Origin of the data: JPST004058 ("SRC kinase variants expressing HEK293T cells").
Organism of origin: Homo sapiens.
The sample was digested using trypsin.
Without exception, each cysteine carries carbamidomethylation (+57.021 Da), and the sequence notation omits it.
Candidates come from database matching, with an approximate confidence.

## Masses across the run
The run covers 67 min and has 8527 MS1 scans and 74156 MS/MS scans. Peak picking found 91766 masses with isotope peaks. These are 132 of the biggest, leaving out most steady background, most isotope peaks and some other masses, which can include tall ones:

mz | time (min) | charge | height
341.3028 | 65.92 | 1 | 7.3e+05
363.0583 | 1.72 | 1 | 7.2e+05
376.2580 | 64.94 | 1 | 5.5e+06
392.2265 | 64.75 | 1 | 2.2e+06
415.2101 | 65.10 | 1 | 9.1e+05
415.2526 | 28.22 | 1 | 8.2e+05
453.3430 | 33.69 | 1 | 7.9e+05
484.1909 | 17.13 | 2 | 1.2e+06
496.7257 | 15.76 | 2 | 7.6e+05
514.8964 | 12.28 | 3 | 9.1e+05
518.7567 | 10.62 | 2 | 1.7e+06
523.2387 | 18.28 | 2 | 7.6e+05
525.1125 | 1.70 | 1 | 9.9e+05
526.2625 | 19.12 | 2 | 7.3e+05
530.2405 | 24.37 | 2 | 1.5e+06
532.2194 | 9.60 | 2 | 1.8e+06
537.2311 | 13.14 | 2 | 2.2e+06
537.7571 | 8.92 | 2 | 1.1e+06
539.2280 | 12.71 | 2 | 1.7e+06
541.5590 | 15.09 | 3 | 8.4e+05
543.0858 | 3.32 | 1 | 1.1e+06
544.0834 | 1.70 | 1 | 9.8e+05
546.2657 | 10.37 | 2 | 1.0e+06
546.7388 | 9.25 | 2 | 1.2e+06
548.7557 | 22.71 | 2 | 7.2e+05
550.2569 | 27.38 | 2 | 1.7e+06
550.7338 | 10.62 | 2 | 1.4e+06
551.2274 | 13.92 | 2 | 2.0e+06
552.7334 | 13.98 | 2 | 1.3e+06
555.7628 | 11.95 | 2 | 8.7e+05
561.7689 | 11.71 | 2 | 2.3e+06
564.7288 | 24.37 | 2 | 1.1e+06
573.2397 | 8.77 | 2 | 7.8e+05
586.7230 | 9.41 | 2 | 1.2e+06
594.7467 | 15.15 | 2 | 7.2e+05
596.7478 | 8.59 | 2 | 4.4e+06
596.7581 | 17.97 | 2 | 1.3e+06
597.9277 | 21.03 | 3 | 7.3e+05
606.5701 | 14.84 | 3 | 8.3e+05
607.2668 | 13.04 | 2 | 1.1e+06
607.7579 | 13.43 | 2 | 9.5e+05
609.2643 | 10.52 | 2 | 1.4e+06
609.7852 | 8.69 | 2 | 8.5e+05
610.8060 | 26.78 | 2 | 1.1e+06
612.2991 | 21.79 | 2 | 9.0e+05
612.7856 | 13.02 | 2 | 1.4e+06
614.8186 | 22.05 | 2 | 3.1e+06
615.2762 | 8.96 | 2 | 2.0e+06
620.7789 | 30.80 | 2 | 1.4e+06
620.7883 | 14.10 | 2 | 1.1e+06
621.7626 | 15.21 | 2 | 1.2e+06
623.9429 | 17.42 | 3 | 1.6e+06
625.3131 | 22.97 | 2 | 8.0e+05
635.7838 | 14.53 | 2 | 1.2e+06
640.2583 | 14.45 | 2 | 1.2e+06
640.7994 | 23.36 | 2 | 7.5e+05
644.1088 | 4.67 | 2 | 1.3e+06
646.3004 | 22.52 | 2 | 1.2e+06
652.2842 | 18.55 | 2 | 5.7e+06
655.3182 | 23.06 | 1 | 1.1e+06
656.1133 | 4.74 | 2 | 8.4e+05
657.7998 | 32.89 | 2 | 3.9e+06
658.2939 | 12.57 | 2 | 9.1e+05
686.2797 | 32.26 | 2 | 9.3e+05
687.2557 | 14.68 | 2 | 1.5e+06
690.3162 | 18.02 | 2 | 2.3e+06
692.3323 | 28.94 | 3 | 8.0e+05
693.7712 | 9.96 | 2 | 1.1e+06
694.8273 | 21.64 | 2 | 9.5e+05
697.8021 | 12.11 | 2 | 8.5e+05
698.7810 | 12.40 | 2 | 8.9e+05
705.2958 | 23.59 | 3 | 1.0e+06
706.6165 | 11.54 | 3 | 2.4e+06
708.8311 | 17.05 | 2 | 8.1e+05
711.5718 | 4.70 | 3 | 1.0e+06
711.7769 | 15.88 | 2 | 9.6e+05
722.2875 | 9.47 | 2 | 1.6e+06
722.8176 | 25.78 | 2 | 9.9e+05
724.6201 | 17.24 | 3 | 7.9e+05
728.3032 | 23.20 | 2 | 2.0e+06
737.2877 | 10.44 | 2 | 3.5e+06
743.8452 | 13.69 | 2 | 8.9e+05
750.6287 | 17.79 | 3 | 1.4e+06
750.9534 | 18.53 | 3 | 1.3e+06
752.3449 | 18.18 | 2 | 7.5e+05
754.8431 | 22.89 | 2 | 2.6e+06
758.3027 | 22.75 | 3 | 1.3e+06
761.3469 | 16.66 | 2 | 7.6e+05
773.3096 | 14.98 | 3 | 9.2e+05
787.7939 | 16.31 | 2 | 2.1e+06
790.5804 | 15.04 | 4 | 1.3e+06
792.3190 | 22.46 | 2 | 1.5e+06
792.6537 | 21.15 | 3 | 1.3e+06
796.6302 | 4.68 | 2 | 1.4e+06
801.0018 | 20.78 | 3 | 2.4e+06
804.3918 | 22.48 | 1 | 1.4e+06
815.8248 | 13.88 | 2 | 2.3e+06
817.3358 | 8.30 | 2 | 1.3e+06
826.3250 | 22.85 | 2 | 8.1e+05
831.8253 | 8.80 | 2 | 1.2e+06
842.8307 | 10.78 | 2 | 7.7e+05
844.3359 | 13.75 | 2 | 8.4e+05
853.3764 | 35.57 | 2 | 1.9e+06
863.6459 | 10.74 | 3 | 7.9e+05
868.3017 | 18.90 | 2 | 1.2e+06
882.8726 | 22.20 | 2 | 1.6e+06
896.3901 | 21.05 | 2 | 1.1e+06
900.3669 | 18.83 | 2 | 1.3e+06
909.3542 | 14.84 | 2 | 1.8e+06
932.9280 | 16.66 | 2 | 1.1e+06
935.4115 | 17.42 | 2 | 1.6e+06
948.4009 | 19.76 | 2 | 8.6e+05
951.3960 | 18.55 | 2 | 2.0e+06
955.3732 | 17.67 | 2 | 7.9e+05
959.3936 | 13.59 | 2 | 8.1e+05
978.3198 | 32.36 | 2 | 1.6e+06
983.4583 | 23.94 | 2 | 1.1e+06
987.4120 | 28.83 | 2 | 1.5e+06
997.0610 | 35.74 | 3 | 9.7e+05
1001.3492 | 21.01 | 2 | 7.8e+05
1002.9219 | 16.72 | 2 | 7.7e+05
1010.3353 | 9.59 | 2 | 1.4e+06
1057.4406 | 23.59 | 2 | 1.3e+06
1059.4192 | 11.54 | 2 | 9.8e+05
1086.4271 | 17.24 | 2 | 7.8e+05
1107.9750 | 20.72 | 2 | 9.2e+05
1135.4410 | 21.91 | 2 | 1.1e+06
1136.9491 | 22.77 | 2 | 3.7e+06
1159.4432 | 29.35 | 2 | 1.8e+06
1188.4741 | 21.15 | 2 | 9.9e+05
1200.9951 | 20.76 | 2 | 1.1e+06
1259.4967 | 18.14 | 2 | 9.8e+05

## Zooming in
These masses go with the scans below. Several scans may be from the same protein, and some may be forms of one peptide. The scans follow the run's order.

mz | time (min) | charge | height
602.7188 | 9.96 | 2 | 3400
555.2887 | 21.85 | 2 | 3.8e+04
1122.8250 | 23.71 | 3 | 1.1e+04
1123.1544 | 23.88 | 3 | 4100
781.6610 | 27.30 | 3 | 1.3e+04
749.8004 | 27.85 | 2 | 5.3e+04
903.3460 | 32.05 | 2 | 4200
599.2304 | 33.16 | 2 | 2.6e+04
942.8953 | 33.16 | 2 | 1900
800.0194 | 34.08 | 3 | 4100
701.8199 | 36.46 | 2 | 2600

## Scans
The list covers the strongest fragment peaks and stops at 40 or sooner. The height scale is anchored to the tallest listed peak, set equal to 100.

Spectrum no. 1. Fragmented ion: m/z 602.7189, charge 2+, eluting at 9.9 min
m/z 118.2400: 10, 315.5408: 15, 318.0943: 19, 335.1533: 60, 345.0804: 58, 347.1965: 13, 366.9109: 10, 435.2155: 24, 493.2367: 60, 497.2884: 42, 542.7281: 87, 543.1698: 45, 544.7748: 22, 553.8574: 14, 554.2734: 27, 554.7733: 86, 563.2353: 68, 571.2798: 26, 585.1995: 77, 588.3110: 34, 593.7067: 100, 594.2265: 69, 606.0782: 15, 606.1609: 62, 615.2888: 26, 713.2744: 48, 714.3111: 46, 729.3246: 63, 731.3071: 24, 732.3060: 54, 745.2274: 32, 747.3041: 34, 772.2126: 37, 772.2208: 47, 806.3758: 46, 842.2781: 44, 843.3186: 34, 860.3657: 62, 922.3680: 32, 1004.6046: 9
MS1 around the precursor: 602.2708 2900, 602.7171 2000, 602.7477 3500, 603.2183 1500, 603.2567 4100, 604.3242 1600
Peptide call: TY[Phospho]ECHVCR
Confidence: 98%
Close rivals: none in contention
From: Zinc finger protein 197 (ZNF197, O14709)
Fragment annotation:
m/z 335.1533: y2
m/z 345.0804: b2
m/z 571.2798: y4
m/z 593.7067: prec-H2O++
m/z 731.3071: y5
m/z 843.3186: y6-NH3
m/z 860.3657: y6

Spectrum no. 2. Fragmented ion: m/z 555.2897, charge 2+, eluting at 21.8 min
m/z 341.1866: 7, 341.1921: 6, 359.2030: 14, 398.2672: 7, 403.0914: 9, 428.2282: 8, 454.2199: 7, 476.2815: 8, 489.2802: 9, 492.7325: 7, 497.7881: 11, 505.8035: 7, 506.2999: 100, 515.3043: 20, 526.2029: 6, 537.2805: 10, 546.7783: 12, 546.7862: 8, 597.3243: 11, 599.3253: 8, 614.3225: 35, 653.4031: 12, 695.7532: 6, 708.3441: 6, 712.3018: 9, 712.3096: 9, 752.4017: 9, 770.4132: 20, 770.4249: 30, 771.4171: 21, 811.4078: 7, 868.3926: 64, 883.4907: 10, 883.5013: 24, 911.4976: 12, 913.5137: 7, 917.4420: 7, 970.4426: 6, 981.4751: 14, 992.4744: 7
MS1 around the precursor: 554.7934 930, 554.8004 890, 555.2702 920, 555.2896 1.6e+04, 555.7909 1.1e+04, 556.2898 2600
Peptide call: KLGVSVS[Phospho]PSR
Confidence: 98%
Close rivals: none in contention
From: Zinc finger CCCH domain-containing protein 18 (ZC3H18, Q86VM9)
Fragment annotation:
m/z 341.1921: y3-H2O
m/z 359.2030: y3
m/z 428.2282: y4-H3PO4
m/z 506.2999: prec-H3PO4++
m/z 526.2029: y4
m/z 546.7783: prec-NH3++
m/z 614.3225: y6-H3PO4
m/z 653.4031: b7-H3PO4
m/z 712.3018: y6
m/z 770.4132: y8-H3PO4
m/z 771.4171: y8-H3PO4 13C
m/z 868.3926: y8
m/z 883.5013: y9-H3PO4
m/z 917.4420: b9-H2O
m/z 981.4751: y9

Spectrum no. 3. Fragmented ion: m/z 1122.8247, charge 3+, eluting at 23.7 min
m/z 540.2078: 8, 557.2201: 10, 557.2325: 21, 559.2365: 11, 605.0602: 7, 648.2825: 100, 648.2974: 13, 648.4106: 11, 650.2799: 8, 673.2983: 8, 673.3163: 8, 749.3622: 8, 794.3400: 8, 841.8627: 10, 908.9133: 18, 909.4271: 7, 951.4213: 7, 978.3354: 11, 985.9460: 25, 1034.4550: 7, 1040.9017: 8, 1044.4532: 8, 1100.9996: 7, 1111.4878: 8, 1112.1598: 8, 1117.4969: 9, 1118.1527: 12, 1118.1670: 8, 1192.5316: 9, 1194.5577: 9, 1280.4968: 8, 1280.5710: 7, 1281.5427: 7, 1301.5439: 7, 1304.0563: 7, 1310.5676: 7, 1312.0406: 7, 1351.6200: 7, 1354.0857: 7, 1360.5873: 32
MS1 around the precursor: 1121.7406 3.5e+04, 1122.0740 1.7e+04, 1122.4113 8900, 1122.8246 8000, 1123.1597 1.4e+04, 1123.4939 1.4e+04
Peptide call: NAEQNGPVDGQGDNPGPQAAEQGTDTAVPSDSDK
Confidence: 60%
Close rivals: something unlisted [40%]
From: Heat shock 70 kDa protein 4 (HSPA4, P34932), if the peptide is right
Fragment annotation:
m/z 540.2078: b5-NH3
m/z 557.2325: b5
m/z 648.2825: y6
m/z 908.9133: y18++
m/z 985.9460: y20++
m/z 1034.4550: y10
m/z 1117.4969: y11-H2O
m/z 1192.5316: y12

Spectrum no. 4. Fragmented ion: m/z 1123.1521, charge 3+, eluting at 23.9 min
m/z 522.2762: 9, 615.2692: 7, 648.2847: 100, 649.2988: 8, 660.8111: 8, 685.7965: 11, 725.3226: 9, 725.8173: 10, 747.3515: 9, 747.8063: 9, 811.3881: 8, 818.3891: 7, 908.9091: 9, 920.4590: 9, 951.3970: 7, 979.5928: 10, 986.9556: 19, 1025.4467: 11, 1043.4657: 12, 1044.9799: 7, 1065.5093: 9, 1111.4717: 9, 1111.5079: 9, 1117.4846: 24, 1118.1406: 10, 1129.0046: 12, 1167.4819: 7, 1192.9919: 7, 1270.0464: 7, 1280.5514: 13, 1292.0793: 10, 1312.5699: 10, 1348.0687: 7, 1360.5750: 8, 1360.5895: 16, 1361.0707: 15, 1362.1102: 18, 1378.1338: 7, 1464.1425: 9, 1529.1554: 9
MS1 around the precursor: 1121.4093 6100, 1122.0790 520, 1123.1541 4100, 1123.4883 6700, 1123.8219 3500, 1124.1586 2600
Peptide call: NAEQN[Deamidated]GPVDGQGDNPGPQAAEQGTDTAVPSDSDK
Confidence: 45%
Close rivals: N[Deamidated]AEQNGPVDGQGDNPGPQAAEQGTDTAVPSDSDK [10%]; something unlisted [45%]
The fragments leave the site open.
From: Heat shock 70 kDa protein 4 (HSPA4, P34932), if the peptide is right
Fragment annotation (top candidate):
m/z 648.2847: y6
m/z 660.8111: y13++
m/z 725.3226: y14++
m/z 747.3515: y7
m/z 818.3891: y8
m/z 908.9091: y18++
m/z 1111.4717: b11
m/z 1117.4846: prec-NH3+++
m/z 1129.0046: y23++
m/z 1270.0464: y26-H2O++

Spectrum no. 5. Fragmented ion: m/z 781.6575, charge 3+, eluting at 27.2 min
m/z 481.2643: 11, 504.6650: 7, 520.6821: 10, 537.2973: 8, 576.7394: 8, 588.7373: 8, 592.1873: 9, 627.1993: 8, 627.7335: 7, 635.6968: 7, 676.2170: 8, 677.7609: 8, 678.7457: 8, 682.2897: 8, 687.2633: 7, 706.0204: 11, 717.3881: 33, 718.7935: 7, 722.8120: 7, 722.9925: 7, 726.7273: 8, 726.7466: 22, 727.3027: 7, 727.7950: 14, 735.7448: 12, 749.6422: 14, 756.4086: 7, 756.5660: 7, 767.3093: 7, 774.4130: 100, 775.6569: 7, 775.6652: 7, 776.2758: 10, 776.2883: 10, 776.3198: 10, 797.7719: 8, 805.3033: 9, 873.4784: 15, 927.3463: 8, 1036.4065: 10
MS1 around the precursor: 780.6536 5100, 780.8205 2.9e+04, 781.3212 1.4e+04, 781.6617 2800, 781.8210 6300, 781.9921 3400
Peptide call: RTSS[Phospho]TCS[Phospho]NESLSVGGTSVTPR
Confidence: 10%
Close rivals: RTSS[Phospho]TCSNES[Phospho]LSVGGTSVTPR [10%]; RTS[Phospho]STCS[Phospho]NESLSVGGTSVTPR [10%]; RTS[Phospho]STCSNES[Phospho]LSVGGTSVTPR [10%]; something unlisted [60%]
The fragments leave the site open.
From: TBC1 domain family member 4 (TBC1D4, O60343), if the peptide is right
Fragment annotation (top candidate):
m/z 537.2973: y11++
m/z 592.1873: b9++
m/z 635.6968: b10++
m/z 717.3881: y7
m/z 726.7466: b12-H2O++
m/z 735.7448: b12++
m/z 756.4086: y8-H2O
m/z 774.4130: y8
m/z 775.6569: prec-H2O+++
m/z 776.2758: b13-H2O++
m/z 873.4784: y9
m/z 927.3463: b17-H2O++
m/z 1036.4065: b19++

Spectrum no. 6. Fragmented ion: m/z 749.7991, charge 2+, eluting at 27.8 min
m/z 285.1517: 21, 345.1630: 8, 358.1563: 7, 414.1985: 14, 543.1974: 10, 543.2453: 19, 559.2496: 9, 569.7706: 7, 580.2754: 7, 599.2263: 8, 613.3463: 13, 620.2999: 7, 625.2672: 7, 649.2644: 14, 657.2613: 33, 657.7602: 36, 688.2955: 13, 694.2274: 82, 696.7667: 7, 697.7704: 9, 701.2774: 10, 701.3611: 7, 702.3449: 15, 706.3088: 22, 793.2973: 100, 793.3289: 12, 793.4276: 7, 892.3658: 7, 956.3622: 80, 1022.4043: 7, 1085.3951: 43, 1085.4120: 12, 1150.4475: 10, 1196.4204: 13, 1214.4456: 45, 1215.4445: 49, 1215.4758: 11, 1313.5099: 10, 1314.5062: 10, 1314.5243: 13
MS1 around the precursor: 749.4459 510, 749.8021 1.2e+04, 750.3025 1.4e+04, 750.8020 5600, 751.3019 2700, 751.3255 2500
Peptide call: NAVEEYVY[Phospho]EM[Oxidation]R
Confidence: 99%
Close rivals: none in contention
From: Heat shock 70 kDa protein 4 (HSPA4, P34932)
Fragment annotation:
m/z 285.1517: b3
m/z 414.1985: b4
m/z 543.1974: y7++
m/z 543.2453: b5
m/z 657.2613: y9++
m/z 657.7602: y9++ 13C
m/z 688.2955: b6-H2O
m/z 694.2274: y4
m/z 706.3088: b6
m/z 793.2973: y5
m/z 892.3658: y6-CH4SO
m/z 956.3622: y6
m/z 1085.3951: y7
m/z 1150.4475: y8-CH4SO
m/z 1196.4204: y8-H2O
m/z 1214.4456: y8
m/z 1215.4445: y8 13C
m/z 1313.5099: y9
m/z 1314.5062: y9 13C
m/z 1314.5243: y9 13C

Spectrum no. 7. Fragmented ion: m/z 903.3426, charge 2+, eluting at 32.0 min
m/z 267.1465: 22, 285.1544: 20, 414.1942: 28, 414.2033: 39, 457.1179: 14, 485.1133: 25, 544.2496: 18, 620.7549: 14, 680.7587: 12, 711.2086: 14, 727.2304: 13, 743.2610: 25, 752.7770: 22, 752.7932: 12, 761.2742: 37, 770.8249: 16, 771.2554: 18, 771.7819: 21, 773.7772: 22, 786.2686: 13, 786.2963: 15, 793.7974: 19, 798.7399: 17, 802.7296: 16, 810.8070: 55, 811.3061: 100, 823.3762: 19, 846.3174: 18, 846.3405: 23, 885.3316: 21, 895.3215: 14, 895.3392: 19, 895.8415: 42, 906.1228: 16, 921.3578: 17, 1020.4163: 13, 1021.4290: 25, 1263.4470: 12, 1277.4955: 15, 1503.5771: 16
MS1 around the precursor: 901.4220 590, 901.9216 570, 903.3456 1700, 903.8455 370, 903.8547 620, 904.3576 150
Against scan 6, the neutral mass is about 307.09 Da heavier. Shared peaks include that scan's b3 and b4. Shifted by that mass, divided by the ion's charge: that scan's y6 to 1263.4470 (y8 here), y9++ to 810.8070 (y11++ here).
Peptide call: NAVEEY[Phospho]VY[Phospho]EMRDK
Confidence: 99%
Close rivals: none in contention
From: Heat shock 70 kDa protein 4 (HSPA4, P34932)
Fragment annotation:
m/z 267.1465: b3-H2O
m/z 285.1544: b3
m/z 414.1942: b4
m/z 761.2742: y10++
m/z 786.2686: b6
m/z 810.8070: y11++
m/z 811.3061: y11++ 13C
m/z 846.3174: y12++
m/z 885.3316: b7
m/z 921.3578: y6
m/z 1020.4163: y7
m/z 1263.4470: y8

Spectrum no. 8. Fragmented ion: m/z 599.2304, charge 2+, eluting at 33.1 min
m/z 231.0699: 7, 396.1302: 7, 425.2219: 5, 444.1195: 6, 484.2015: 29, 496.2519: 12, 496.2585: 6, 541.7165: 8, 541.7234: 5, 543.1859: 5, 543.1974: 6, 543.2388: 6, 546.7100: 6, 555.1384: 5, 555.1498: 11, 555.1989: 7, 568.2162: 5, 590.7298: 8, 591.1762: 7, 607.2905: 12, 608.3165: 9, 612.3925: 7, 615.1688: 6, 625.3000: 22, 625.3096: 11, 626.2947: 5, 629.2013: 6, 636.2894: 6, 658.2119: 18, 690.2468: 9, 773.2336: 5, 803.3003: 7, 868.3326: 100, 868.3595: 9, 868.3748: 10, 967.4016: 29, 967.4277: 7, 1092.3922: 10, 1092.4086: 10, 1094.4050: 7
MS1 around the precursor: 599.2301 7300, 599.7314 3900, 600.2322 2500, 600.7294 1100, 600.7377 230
Peptide call: DDVY[Phospho]EAFMK
Confidence: 99%
Close rivals: none in contention
From: WW domain-binding protein 11 (WBP11, Q9Y2W2)
Fragment annotation:
m/z 425.2219: y3
m/z 444.1195: Y[Phospho]EA internal
m/z 484.2015: y7++
m/z 496.2585: y4
m/z 541.7165: y8++
m/z 543.1859: VY[Phospho]EA internal
m/z 555.1498: b4-H2O
m/z 607.2905: y5-H2O
m/z 625.3000: y5
m/z 773.2336: b6
m/z 868.3326: y6
m/z 967.4016: y7

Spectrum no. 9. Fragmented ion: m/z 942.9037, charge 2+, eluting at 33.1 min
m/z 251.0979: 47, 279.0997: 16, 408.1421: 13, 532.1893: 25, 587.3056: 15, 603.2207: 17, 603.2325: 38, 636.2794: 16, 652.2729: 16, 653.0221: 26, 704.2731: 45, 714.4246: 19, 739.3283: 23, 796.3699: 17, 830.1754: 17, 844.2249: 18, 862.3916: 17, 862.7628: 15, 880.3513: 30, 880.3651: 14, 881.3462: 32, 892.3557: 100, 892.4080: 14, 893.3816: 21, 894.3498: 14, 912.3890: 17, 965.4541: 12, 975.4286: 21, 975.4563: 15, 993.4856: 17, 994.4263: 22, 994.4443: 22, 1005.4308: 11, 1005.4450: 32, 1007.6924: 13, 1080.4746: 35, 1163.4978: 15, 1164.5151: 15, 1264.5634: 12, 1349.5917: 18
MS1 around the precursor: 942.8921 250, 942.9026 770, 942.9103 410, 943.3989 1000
Peptide call: DYEETELISTTANY[Phospho]R
Confidence: 99%
Close rivals: none in contention
From: Protein Red (IK, Q13123)
Fragment annotation:
m/z 251.0979: a2
m/z 279.0997: b2
m/z 408.1421: b3
m/z 532.1893: y3
m/z 603.2325: y4
m/z 704.2731: y5
m/z 739.3283: y12++
m/z 880.3513: b7
m/z 892.3557: y7
m/z 975.4286: b8-H2O
m/z 1005.4450: y8
m/z 1080.4746: b9
m/z 1163.4978: b10-H2O
m/z 1264.5634: b11-H2O

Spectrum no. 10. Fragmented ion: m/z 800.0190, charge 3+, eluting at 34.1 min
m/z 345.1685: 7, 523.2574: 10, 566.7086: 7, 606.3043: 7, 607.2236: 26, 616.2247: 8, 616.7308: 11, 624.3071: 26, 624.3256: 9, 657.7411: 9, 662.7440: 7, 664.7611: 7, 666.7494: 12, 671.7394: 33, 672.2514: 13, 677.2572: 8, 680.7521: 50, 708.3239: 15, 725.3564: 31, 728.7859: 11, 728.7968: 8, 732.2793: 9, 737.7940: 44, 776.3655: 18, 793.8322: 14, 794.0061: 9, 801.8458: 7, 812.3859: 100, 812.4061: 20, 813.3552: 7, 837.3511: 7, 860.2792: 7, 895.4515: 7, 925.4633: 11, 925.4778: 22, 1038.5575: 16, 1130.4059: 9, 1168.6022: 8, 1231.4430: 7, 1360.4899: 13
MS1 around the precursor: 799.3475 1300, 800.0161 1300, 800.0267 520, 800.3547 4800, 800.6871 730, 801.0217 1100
Peptide call: DGVNKDY[Phospho]EETELISTTANYR
Confidence: 90%
Close rivals: none in contention
From: Protein Red (IK, Q13123)
Fragment annotation:
m/z 523.2574: y4
m/z 606.3043: y5-H2O
m/z 607.2236: b10-H2O++
m/z 616.2247: b10++
m/z 616.7308: b10++ 13C
m/z 624.3071: y5
m/z 671.7394: b11-H2O++
m/z 680.7521: b11++
m/z 708.3239: y6-NH3
m/z 725.3564: y6
m/z 728.7859: b12-NH3++
m/z 793.8322: b13++
m/z 794.0061: prec-H2O+++
m/z 812.3859: y7
m/z 837.3511: b14++
m/z 925.4778: y8
m/z 1038.5575: y9
m/z 1130.4059: b9
m/z 1231.4430: b10
m/z 1360.4899: b11

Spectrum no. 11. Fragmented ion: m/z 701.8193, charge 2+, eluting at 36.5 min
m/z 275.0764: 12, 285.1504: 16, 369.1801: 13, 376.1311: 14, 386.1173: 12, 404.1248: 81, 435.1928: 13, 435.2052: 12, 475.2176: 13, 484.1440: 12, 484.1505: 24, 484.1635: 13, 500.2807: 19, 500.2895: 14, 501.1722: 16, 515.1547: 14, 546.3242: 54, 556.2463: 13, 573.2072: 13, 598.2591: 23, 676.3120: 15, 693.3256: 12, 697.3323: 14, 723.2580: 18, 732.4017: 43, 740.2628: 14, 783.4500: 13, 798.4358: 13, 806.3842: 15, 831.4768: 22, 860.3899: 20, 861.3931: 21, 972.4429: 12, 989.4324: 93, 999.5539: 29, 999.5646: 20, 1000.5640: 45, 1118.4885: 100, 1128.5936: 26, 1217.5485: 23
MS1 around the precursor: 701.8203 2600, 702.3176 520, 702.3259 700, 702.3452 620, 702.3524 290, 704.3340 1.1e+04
Compared with scan 6, this peptide measures about 95.96 Da lighter. Shared peaks include scan 6's b3. Shifted by that mass: that scan's y4 to 598.2591, y5 to 697.3323, y6 to 860.3899, y7 to 989.4324, y8 to 1118.4885.
Peptide call: NAVEEYVYEMR
Confidence: 99%
Close rivals: none in contention
From: Heat shock 70 kDa protein 4 (HSPA4, P34932)
Fragment annotation:
m/z 285.1504: b3
m/z 435.2052: y3
m/z 598.2591: y4
m/z 697.3323: y5
m/z 860.3899: y6
m/z 861.3931: y6 13C
m/z 989.4324: y7
m/z 1118.4885: y8
m/z 1217.5485: y9
Likely also present: CNEPAVWSQLAK, 2+, precursor 701.84. Ions: b3 404.1248, b4 501.1722, y5 546.3242, y6 732.4017, y9 999.5539, y10 1128.5936

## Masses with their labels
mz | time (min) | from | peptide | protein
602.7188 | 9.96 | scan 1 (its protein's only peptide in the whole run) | TY[Phospho]ECHVCR | ZNF197 (rests on one peptide)
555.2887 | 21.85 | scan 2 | KLGVSVS[Phospho]PSR | ZC3H18
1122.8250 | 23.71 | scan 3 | NAEQNGPVDGQGDNPGPQAAEQGTDTAVPSDSDK (uncertain) | HSPA4, if the peptide is right
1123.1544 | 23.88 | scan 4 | NAEQN[Deamidated]GPVDGQGDNPGPQAAEQGTDTAVPSDSDK (only a guess) | HSPA4, if the peptide is right
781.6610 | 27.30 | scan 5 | RTSS[Phospho]TCS[Phospho]NESLSVGGTSVTPR (only a guess) | TBC1D4, if the peptide is right
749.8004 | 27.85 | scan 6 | NAVEEYVY[Phospho]EM[Oxidation]R | HSPA4
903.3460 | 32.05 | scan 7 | NAVEEY[Phospho]VY[Phospho]EMRDK | HSPA4
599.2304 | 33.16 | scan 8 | DDVY[Phospho]EAFMK | WBP11
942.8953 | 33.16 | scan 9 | DYEETELISTTANY[Phospho]R | IK
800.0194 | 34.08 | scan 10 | DGVNKDY[Phospho]EETELISTTANYR | IK
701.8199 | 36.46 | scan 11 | NAVEEYVYEMR | HSPA4

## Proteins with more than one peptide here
- Scans 6, 7 and 11: 2 peptides of Heat shock 70 kDa protein 4 (HSPA4, P34932). These scans cover residues 619-631 of its 840 residues. Scans 3 and 4 may belong here too.
- Scans 9 and 10: 2 peptides of Protein Red (IK, Q13123). These scans cover residues 108-127 of its 557 residues.